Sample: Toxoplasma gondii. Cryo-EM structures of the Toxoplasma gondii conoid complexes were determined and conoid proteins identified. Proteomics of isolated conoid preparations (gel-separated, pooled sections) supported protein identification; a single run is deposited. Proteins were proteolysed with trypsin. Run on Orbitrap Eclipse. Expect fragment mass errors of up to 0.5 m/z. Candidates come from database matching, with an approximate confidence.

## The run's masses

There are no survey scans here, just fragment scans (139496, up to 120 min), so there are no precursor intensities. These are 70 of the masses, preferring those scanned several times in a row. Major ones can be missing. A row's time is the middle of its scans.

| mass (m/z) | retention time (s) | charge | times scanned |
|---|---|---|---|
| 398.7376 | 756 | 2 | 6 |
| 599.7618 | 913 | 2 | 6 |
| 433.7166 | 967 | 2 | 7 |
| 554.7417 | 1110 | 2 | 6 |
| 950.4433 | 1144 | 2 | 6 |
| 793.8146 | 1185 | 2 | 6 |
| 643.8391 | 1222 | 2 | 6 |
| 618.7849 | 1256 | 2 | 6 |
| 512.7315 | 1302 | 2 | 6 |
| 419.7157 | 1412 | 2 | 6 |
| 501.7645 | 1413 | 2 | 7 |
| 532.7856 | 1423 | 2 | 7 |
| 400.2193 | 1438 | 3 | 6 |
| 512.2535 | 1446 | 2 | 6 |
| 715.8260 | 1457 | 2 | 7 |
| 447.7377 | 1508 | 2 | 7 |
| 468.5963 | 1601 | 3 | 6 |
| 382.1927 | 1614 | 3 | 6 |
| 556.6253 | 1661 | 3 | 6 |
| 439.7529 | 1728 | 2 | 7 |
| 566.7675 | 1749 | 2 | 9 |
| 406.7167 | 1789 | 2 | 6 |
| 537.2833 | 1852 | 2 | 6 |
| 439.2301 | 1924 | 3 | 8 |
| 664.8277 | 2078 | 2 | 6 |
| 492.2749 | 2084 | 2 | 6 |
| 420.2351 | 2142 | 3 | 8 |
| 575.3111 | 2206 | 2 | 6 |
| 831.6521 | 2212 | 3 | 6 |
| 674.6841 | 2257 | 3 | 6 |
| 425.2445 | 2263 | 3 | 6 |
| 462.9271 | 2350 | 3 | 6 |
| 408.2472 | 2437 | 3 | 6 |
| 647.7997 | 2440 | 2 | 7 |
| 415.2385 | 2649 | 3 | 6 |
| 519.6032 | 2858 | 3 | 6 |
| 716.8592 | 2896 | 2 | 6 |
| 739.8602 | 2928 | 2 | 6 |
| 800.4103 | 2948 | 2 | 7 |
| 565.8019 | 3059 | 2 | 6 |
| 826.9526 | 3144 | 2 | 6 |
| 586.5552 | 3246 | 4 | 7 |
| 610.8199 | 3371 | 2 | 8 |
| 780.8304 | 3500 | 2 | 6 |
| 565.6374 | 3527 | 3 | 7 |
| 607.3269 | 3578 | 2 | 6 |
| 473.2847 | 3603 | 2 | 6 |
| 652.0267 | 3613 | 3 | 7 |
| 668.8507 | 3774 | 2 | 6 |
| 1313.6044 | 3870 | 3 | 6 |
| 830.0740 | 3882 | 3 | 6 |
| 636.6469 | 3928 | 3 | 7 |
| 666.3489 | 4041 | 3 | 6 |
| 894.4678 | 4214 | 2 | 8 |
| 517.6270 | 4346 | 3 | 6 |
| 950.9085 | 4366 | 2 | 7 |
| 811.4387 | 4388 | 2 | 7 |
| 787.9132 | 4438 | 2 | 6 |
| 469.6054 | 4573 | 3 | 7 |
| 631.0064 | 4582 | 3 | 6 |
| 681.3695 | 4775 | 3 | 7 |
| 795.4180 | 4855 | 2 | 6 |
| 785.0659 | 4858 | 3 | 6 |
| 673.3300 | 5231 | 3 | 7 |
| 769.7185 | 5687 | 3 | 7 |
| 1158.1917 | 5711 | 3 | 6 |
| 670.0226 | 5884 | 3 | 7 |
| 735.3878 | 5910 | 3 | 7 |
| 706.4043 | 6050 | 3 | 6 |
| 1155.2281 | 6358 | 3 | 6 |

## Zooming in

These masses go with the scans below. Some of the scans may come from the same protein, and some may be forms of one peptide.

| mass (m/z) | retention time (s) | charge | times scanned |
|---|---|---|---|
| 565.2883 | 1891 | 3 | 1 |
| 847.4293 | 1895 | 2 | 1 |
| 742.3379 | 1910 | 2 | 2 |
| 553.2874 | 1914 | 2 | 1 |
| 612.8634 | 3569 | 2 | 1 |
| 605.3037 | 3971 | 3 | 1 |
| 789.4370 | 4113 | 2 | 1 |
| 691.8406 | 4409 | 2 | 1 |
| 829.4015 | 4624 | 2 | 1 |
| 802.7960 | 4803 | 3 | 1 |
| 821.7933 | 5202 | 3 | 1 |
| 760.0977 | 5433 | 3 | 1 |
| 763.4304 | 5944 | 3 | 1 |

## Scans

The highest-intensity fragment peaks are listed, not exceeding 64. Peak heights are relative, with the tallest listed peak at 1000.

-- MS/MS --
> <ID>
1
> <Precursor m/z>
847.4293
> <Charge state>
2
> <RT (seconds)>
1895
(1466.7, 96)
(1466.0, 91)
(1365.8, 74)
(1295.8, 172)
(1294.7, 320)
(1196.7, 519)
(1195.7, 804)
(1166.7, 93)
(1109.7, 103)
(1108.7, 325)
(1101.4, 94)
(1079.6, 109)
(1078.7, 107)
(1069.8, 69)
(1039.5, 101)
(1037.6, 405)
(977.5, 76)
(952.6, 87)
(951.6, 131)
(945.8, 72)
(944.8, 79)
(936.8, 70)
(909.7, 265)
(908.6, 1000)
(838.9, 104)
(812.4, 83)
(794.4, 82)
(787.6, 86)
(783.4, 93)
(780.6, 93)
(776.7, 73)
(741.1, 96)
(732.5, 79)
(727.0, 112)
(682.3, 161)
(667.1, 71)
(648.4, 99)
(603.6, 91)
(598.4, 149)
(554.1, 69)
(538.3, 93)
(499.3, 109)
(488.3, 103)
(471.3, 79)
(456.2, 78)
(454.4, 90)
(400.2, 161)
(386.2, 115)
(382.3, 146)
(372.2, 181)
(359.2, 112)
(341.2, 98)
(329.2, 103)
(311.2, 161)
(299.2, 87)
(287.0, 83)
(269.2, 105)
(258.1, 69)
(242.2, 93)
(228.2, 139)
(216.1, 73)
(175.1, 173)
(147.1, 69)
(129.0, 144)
Peak labels: y1 +R 175.1, y3 +LA 359.2, y4 +E 488.3, y6 +GH 682.3, y8 +PE 908.6, y9 +E 1037.6, y10 +A 1108.7, y11 +S 1195.7, y11^2 598.4, y12 +V 1294.7, y13 +A 1365.8, y14^2 +S 727.0, b3 +LGA 242.2, b4 +S 329.2, b5 +A 400.2, b6 +V 499.3, y2-H2O 228.2, y3-H2O 341.2, y7-NH3 794.4, b4-H2O 311.2, b5-H2O 382.3, a5 372.2, y8+i 909.7, y10+i 1109.7, y11+i 1196.7, y12+i 1295.8
Candidate peptides:
1. LGASAVSAEPEGHELAR (0.99)
From: Transmembrane protein (TGME49_281640, S8GEV9)

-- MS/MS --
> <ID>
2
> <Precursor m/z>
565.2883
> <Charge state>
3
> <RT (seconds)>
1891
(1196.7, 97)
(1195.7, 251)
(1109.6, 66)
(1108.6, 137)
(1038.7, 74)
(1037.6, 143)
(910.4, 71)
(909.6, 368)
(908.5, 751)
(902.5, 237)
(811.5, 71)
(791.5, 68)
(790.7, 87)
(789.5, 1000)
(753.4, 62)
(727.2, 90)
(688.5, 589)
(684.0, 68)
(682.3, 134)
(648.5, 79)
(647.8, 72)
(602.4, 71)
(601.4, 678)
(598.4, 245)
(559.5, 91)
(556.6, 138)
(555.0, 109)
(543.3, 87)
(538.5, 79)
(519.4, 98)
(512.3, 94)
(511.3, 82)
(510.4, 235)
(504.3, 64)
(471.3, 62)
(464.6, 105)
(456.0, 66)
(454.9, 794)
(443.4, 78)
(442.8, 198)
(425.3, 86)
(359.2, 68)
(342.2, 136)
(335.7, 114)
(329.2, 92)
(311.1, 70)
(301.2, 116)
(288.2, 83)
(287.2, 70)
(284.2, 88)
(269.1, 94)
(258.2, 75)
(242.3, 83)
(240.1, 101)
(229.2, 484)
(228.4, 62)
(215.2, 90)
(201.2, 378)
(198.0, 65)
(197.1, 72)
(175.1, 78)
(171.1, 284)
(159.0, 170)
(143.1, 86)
The same neutral mass as scan 1, at another charge and at about the same time. The peaks in common include that scan's y3, y6, y8, y9, y10, y11, y11^2 and y14^2.
Peak labels: y1 +R 175.1, y3 +LA 359.2, y6 +GHE 682.3, y7 +E 811.5, y8 +P 908.5, y8^2 454.9, y9 +E 1037.6, y9^2 519.4, y10 +A 1108.6, y10^2 555.0, y11 +S 1195.7, y11^2 598.4, y12^2 +V 647.8, y14^2 +SA 727.2, b2 +LG 171.1, b3 +A 242.3, y2-NH3 229.2, y9-H2O^2 510.4, b4-H2O 311.1, a4 301.2, b4 or b8^2 329.2, p-H2O^3 559.5, y8+i 909.6, y9+i 1038.7, y10+i 1109.6, y11+i 1196.7
Candidate peptides:
1. LGASAVSAEPEGHELAR (0.99)
From: Transmembrane protein (TGME49_281640, S8GEV9)

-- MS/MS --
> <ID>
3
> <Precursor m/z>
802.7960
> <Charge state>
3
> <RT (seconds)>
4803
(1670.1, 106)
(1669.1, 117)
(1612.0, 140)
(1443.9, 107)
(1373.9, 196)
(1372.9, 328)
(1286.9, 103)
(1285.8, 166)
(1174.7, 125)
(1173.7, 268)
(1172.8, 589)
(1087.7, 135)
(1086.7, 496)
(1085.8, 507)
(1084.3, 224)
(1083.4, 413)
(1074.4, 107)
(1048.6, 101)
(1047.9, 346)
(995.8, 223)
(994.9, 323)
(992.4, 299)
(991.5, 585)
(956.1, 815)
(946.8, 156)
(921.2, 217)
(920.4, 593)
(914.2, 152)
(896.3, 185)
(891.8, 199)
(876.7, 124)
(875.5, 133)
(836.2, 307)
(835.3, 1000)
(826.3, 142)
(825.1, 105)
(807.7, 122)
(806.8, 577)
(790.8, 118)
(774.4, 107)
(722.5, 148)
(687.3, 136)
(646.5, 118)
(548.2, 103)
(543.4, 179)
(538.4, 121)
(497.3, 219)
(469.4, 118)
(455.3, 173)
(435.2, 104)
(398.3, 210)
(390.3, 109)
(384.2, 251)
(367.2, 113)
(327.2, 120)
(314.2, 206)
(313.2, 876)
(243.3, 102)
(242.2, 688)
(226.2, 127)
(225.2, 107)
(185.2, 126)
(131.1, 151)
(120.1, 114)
Peak labels: y5 646.5, y6 +Q 774.4, y7 +T 875.5, y9 +PL 1085.8, y9^2 543.4, y10 +S 1172.8, y11 +L 1285.8, y12 +S 1372.9, y12^2 687.3, y13 +A 1443.9, y15 +PA 1612.0, y15^2 806.8, y15^3 538.4, y16 +G 1669.1, y16^2 835.3, y17^2 +L 891.8, y18^2 +G 920.4, y20^2 +AA 991.5, y21^2 +L 1047.9, y22^2 +A 1083.4, b2 +LQ 242.2, b3 +A 313.2, b5 +LA 497.3, y19-H2O^2 946.8, y22-H2O^2 1074.4, b2-NH3 225.2, a5 469.4, y13^2 or y22^3 722.5, y10+i 1173.7, y11+i 1286.9, y12+i 1373.9, y16+i 1670.1
Candidate peptides:
1. LQALAAGLGPAASLSPLTQTELRK (0.99)
From: Transmembrane protein (TGME49_281640, S8GEV9)

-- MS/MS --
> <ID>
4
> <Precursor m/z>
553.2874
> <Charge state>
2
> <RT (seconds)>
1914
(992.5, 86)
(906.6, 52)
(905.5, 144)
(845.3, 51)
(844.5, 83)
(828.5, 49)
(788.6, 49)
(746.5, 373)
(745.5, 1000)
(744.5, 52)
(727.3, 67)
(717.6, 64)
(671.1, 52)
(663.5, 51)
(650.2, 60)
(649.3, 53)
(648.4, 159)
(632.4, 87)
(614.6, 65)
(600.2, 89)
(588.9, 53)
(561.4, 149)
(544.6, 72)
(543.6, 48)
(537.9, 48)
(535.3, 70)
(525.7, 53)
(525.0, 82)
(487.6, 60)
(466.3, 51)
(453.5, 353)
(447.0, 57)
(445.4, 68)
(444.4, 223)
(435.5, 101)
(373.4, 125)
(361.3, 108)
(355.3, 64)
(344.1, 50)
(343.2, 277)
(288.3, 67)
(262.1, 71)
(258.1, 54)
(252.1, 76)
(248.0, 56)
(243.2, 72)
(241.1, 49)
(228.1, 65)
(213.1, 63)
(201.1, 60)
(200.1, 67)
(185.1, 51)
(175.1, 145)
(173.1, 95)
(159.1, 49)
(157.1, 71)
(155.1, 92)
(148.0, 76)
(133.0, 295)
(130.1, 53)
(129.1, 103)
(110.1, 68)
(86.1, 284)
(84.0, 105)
Peak labels: y1 +R 175.1, y2 +S 262.1, y5 +SLV 561.4, y6 +S 648.4, y7 +P 745.5, y7^2 373.4, y8 +C[+57.0215] 905.5, y8^2 453.5, y9 +S 992.5, b6 632.4, b8 +LV 844.5, y1-H2O 157.1, y8-H2O^2 444.4, b3-H2O 343.2, a2 173.1, b3 or y3 361.3, y6+i 649.3, y7+i 746.5, b8+i 845.3, y8+i 906.6
Candidate peptides:
1. LSC[+57.0215]PSSLVSR (0.99)
From: Transmembrane protein (TGME49_281640, S8GEV9)

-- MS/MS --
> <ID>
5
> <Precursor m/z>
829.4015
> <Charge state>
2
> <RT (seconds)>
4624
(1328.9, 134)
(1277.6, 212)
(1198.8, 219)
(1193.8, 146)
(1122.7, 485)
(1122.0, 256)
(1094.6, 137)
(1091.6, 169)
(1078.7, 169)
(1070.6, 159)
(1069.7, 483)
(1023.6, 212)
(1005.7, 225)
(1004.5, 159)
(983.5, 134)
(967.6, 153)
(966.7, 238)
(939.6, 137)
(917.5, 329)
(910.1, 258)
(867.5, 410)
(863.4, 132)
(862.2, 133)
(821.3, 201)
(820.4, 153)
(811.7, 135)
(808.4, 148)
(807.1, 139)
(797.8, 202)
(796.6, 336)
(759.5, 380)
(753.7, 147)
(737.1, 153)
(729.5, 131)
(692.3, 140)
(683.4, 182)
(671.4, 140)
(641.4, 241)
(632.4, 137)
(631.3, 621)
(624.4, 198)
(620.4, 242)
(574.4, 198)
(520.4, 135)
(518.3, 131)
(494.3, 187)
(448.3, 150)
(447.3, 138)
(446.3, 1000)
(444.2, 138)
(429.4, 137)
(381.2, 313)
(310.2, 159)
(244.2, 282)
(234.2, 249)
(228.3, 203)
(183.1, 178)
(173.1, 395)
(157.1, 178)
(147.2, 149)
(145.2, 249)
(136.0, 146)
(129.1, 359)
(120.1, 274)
Peak labels: y1 +K 147.2, y2 +S 234.2, y3 +F 381.2, y4 +L 494.3, y5 +F 641.4, y9 1069.7, y10 +E 1198.8, b2 +TA 173.1, b3 +A 244.2, b12 1277.6, y1-H2O 129.1, a2 145.2, p-H2O^2 820.4, imm(F) 120.1, y9+i 1070.6
Candidate peptides:
1. TAASEEGEELFLFSK (0.99)
From: Transmembrane protein (TGME49_281640, S8GEV9)

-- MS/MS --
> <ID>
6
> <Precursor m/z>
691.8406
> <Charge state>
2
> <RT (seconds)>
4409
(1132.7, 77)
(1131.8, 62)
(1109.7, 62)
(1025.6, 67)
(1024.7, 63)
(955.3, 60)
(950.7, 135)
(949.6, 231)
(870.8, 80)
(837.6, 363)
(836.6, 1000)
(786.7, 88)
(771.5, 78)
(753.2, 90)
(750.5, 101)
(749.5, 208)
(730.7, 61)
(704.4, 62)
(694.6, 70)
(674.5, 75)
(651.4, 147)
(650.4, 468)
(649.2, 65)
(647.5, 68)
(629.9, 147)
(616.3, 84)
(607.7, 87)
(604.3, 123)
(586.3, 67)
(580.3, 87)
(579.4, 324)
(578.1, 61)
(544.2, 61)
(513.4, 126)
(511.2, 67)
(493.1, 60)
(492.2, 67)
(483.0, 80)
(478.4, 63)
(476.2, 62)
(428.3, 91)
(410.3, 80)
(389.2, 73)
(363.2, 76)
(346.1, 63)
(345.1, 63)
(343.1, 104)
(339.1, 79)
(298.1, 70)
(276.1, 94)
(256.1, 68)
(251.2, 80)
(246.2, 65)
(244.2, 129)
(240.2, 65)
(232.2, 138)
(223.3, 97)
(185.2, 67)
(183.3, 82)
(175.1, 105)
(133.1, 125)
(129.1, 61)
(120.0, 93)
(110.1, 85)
Peak labels: y1 +R 175.1, y2 +G 232.2, y5 +SFI 579.4, y6 +A 650.4, y7 +V 749.5, y8 +S 836.6, y9 +L 949.6, y10 +C[+57.0215] 1109.7, b3-H2O 256.1, b6-H2O 616.3, a3 246.2, imm(F) 120.0, y5+i 580.3, y6+i 651.4, y7+i 750.5, y8+i 837.6, y9+i 950.7
Candidate peptides:
1. ASDC[+57.0215]LSVASFIGR (0.99)
From: Transmembrane protein (TGME49_281640, S8GEV9)

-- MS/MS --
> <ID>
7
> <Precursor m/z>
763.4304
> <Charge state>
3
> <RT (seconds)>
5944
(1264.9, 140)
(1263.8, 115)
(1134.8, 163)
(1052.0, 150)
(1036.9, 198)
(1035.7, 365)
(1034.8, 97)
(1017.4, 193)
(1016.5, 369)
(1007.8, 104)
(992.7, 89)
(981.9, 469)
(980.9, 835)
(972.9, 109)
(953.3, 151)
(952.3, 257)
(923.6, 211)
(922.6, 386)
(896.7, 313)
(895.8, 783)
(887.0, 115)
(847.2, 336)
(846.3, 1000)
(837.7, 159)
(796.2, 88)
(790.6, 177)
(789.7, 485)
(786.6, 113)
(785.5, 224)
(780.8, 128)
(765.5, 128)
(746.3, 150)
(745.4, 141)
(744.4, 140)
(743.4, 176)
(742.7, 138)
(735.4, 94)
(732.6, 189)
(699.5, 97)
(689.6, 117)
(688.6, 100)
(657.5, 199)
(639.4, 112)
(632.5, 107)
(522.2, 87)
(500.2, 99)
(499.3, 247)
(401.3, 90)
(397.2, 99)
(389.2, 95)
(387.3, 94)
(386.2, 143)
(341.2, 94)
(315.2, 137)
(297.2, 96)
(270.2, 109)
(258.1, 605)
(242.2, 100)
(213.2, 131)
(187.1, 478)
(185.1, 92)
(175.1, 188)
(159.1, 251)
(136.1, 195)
Peak labels: y1 +R 175.1, y3 +LL 401.3, y5 +QQ 657.5, y6 +Q 785.5, y7 +H 922.6, y8 +L 1035.7, y9 +V 1134.8, y10 +E 1263.8, y10^2 632.5, y12^2 +SL 732.6, y13^2 +N 789.7, y14^2 +L 846.3, y15^2 +V 895.8, y16^2 +L 952.3, y17^2 +G 980.9, y18^2 +A 1016.5, y19^2 +A 1052.0, b2 +DA 187.1, b3 +A 258.1, b5 +AG 386.2, b6 +L 499.3, y5-H2O 639.4, b15-H2O^2 743.4, a2 159.1, b6+i 500.2, y6+i 786.6, y7+i 923.6, y8+i 1036.9
Candidate peptides:
1. DAAAGLVLNSLEVLHQQQLLR (0.99)
From: Transmembrane protein (TGME49_281640, S8GEV9)

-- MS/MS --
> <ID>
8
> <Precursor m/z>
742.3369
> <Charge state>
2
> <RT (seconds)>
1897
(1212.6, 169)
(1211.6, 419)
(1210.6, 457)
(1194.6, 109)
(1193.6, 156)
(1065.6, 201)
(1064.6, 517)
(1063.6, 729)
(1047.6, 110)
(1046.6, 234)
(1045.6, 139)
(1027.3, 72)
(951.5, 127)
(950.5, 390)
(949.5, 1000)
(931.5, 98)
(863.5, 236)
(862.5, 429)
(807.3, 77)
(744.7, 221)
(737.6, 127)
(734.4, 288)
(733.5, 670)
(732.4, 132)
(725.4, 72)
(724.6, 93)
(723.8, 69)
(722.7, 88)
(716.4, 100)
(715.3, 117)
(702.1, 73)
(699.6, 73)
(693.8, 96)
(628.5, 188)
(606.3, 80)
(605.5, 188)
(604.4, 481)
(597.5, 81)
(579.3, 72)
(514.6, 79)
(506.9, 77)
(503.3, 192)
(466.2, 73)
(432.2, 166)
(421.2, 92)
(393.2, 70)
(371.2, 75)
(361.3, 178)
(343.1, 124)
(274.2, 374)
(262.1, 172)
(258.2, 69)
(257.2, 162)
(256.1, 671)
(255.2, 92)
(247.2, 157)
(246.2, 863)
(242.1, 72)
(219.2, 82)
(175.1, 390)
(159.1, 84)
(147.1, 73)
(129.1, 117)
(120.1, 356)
Peak labels: y3 +DAR 361.3, y4 +A 432.2, y5 +A 503.3, y6 +T 604.4, y8 +EE 862.5, y9 +S 949.5, y10 +N 1063.6, y11 +F 1210.6, b3 +SSV 274.2, b4 +F 421.2, y9-H2O 931.5, y9-H2O^2 466.2, y10-H2O 1045.6, y10-NH3 1046.6, y11-NH3 1193.6, b3-H2O 256.1, a2 147.1, a4 393.2, b2 or y1 175.1, y2 or a3 246.2, imm(F) 120.1, y6+i 605.5, y8+i 863.5, y9+i 950.5, y10-NH3+i 1047.6, y10+i 1064.6, y11-NH3+i 1194.6, y11+i 1211.6
Candidate peptides:
1. SSVFNSEETAADAR (0.99)
From: Transmembrane protein (TGME49_281640, S8GEV9)

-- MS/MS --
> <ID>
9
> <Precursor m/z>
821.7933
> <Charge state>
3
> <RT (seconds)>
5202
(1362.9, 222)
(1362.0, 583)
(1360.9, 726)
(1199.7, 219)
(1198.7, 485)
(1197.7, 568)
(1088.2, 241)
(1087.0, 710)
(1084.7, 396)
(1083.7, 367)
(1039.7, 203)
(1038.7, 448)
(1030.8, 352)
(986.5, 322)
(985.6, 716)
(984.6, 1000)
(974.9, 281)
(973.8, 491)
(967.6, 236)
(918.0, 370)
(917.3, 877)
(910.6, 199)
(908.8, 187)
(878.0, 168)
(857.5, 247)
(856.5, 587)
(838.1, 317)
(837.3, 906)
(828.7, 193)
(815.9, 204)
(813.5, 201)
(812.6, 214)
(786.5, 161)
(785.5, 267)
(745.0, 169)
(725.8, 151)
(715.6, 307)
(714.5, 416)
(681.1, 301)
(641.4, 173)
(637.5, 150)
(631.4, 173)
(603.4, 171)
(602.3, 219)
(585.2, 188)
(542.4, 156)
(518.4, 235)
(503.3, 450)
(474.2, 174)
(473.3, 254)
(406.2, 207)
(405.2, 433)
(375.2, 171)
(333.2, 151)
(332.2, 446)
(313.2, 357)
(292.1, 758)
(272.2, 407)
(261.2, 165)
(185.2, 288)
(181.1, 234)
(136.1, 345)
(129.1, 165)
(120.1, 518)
Peak labels: y4 503.3, y5 +V 602.3, y7 +LL 828.7, y9 +PI 1038.7, y13 1360.9, y13^2 681.1, y14^2 +K 745.0, y16^2 +PS 837.3, y17^2 +C[+57.0215] 917.3, y18^2 +L 973.8, y20^2 +LL 1087.0, b2 +YQ 292.1, b3 +L 405.2, b4 +L 518.4, b5 +L 631.4, p-H2O^3 815.9, imm(Y) 136.1, y9+i 1039.7, y13+i 1362.0
Candidate peptides:
1. YQLLLC[+57.0215]PSKPGPAPILLVPC[+57.0215]AR (0.99)
From: Transmembrane protein (TGME49_281640, S8GEV9)

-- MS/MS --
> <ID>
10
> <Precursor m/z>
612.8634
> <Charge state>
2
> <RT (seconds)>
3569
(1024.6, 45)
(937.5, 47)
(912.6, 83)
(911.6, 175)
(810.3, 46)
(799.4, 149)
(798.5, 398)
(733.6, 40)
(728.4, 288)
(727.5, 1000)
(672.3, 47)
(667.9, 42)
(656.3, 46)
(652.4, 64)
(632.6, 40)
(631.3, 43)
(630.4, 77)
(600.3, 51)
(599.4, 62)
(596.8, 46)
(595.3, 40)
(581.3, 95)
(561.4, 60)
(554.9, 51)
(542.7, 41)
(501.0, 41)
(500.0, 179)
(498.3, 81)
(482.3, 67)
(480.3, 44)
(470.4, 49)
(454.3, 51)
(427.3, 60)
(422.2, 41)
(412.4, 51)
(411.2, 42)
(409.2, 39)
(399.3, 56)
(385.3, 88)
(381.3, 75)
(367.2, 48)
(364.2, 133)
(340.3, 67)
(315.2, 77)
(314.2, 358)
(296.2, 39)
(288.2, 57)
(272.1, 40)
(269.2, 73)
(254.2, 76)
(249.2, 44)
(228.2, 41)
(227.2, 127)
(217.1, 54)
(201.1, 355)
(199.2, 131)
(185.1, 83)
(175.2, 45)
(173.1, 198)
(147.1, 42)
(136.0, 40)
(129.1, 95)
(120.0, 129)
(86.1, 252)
Peak labels: y1 +K 147.1, y6 630.4, y7 +P 727.5, y7^2 364.2, y8 +A 798.5, y9 +L 911.6, y10 +L 1024.6, b2 +SL 201.1, b3 +L 314.2, b4 +L 427.3, b5 +A 498.3, b6 +P 595.3, y1-H2O 129.1, b3-H2O 296.2, b4-H2O 409.2, b5-H2O 480.3, a2 173.1, a4 399.3, a5 470.4, imm(L/I) 86.1, y7+i 728.4, y8+i 799.4, y9+i 912.6
Candidate peptides:
1. SLLLAPPSEAVK (0.99)
From: Transmembrane protein (TGME49_281640, S8GEV9)

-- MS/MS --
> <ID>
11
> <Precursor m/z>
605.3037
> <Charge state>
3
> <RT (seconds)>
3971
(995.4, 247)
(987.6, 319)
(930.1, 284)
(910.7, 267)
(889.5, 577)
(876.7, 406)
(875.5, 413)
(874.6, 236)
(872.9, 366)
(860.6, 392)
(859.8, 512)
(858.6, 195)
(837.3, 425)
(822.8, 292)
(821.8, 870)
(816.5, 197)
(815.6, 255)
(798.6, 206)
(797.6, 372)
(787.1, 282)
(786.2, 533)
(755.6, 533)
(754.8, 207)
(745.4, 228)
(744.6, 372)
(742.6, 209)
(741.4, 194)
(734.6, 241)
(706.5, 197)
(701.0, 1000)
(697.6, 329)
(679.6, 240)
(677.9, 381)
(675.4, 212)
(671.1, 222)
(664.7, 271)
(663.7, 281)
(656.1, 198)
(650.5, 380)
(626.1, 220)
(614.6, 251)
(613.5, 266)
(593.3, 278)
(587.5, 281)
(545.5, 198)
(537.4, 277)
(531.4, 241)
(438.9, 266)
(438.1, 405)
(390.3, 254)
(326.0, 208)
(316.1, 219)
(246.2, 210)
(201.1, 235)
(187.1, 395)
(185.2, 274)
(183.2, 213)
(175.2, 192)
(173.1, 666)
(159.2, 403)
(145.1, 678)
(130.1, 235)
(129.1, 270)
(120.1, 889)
Relative to scan 5, the neutral mass is about 156.10 Da heavier. Recurring here: that scan's b2. Shifted by that mass: that scan's y2 to 390.3 (y3 here), y3 to 537.4 (y4 here), y4 to 650.5 (y5 here), y5 to 797.6 (y6 here).
Peak labels: y1 +R 175.2, y3 +SK 390.3, y4 +F 537.4, y5 +L 650.5, y5^2 326.0, y6 +F 797.6, y7 +L 910.7, y10^2 +GEE 613.5, y11^2 +E 677.9, y12^2 +E 742.6, y13^2 +S 786.2, y14^2 +A 821.8, b2 +TA 173.1, a2 145.1, imm(F) 120.1, y6+i 798.6
Candidate peptides:
1. TAASEEGEELFLFSKR (0.99)
From: Transmembrane protein (TGME49_281640, S8GEV9)

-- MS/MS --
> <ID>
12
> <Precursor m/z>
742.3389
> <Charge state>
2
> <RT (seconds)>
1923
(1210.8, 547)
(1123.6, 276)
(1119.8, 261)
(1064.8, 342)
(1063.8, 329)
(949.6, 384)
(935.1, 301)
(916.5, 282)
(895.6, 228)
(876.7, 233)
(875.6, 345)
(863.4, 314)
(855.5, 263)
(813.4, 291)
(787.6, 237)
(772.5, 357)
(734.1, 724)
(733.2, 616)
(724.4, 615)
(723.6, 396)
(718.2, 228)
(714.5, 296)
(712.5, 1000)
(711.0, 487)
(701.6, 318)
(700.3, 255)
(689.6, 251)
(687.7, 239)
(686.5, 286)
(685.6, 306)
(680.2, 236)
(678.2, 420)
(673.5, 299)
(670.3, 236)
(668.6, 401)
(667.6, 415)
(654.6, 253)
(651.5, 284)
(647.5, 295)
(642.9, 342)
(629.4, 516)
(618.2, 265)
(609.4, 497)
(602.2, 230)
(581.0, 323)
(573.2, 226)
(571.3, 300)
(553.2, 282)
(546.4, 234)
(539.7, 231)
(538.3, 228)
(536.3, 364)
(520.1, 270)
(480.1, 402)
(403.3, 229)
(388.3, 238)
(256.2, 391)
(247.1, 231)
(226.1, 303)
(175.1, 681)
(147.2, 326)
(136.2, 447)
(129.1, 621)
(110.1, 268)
Same precursor as scan 8 and at about the same time. Shared peaks include that scan's y9, y10 and y11.
Peak labels: y9 949.6, y10 +N 1063.8, y11 +F 1210.8, b11 1123.6, b3-H2O 256.2, b4-H2O 403.3, a2 147.2, b2 or y1 175.1
Candidate peptides:
1. SSVFNSEETAADAR (0.90)
From: Transmembrane protein (TGME49_281640, S8GEV9)

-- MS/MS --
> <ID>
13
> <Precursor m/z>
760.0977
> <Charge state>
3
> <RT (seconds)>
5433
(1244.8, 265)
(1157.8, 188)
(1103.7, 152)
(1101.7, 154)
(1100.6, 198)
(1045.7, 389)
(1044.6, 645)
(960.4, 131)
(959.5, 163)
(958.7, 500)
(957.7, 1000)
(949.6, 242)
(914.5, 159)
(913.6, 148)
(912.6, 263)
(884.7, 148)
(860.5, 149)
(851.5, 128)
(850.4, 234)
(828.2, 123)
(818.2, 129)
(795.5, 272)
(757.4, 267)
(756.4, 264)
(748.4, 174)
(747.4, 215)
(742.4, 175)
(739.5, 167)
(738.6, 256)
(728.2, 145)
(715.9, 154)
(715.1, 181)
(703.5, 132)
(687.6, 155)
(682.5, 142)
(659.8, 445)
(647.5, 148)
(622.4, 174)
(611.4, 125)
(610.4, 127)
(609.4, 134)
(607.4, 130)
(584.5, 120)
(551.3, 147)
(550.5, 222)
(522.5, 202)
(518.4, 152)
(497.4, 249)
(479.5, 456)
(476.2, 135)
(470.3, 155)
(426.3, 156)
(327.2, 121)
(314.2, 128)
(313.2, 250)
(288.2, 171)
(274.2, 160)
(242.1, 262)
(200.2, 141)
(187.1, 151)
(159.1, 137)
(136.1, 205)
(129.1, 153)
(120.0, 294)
Relative to scan 3, this peptide measures about 128.09 Da lighter. Recurring here: that scan's b2, b3 and b5. Shifted by that mass, divided by the ion's charge: that scan's y5 to 518.4 (y4 here), y7 to 747.4 (y6 here), y9 to 957.7 (y8 here), y9^2 to 479.5 (y8^2 here), y10 to 1044.6 (y9 here).
Peak labels: y2 +LR 288.2, y4 +TE 518.4, y6 +TQ 747.4, y7 +L 860.5, y8 +P 957.7, y8^2 479.5, y9 +S 1044.6, y10 +L 1157.8, y11 +S 1244.8, y14^2 +PAA 742.4, b2 +LQ 242.1, b3 +A 313.2, b4 +L 426.3, b5 +A 497.4, b8 +AGL 738.6, b9 +G 795.5, b6-H2O 550.5, b7-H2O 607.4, b13-H2O 1103.7, y8+i 958.7, y9+i 1045.7
Candidate peptides:
1. LQALAAGLGPAASLSPLTQTELR (0.99)
From: Transmembrane protein (TGME49_281640, S8GEV9)

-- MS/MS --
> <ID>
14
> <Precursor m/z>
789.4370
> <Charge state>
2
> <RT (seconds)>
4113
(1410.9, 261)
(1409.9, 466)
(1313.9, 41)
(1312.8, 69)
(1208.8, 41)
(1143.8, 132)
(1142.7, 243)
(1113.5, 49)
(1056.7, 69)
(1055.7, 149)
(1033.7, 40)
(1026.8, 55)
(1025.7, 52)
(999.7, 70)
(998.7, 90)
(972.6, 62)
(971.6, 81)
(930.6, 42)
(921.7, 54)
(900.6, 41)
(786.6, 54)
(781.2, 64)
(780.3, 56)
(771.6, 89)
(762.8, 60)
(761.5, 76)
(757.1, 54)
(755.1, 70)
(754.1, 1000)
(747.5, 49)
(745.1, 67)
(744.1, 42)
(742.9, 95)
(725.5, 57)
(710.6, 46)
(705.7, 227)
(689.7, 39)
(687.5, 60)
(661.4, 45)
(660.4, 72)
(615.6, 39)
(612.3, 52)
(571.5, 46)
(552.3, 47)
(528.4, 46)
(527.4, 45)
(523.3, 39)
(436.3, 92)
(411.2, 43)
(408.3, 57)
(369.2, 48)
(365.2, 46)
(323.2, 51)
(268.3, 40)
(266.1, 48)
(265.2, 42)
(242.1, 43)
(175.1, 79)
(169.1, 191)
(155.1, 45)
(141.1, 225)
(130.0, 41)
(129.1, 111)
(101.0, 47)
Peak labels: y1 +R 175.1, y6 687.5, y7 +V 786.6, y9 +PD 998.7, y10 +G 1055.7, y10^2 528.4, y11 +S 1142.7, y13 +GL 1312.8, y14 +P 1409.9, y14^2 705.7, y15^2 +P 754.1, b2 +AP 169.1, b3 +P 266.1, b4 +G 323.2, b5 +L 436.3, b6 +S 523.3, a2 141.1, a5 408.3, a7 552.3, y9+i 999.7, y10+i 1056.7, y11+i 1143.8, y13+i 1313.9, y14+i 1410.9
Candidate peptides:
1. APPGLSGPDVNTALLR (0.99)
From: Ankyrin repeat-containing protein (TGME49_255510, A0A125YQA4)

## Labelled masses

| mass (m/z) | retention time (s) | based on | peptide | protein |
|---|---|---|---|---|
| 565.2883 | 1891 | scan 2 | LGASAVSAEPEGHELAR | Transmembrane protein (S8GEV9) |
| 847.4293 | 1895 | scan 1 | LGASAVSAEPEGHELAR | Transmembrane protein (S8GEV9) |
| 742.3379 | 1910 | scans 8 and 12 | SSVFNSEETAADAR | Transmembrane protein (S8GEV9) |
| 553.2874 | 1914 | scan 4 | LSC[+57.0215]PSSLVSR | Transmembrane protein (S8GEV9) |
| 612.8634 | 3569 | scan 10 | SLLLAPPSEAVK | Transmembrane protein (S8GEV9) |
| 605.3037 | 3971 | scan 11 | TAASEEGEELFLFSKR | Transmembrane protein (S8GEV9) |
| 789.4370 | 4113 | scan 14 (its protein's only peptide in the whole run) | APPGLSGPDVNTALLR | Ankyrin repeat-containing protein (A0A125YQA4) (rests on one peptide) |
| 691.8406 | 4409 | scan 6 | ASDC[+57.0215]LSVASFIGR | Transmembrane protein (S8GEV9) |
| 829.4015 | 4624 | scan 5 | TAASEEGEELFLFSK | Transmembrane protein (S8GEV9) |
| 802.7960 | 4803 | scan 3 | LQALAAGLGPAASLSPLTQTELRK | Transmembrane protein (S8GEV9) |
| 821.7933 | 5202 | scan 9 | YQLLLC[+57.0215]PSKPGPAPILLVPC[+57.0215]AR | Transmembrane protein (S8GEV9) |
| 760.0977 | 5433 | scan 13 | LQALAAGLGPAASLSPLTQTELR | Transmembrane protein (S8GEV9) |
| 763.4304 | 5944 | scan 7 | DAAAGLVLNSLEVLHQQQLLR | Transmembrane protein (S8GEV9) |

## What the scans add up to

- Scans 1, 2, 3, 4, 5, 6, 7, 8, 9, 10, 11, 12 and 13: 11 peptides of Transmembrane protein (TGME49_281640, S8GEV9). These scans cover residues 120-131, 206-227, 346-368, 590-605, 709-725, 777-790, 855-875 and 921-944 of its 948 residues.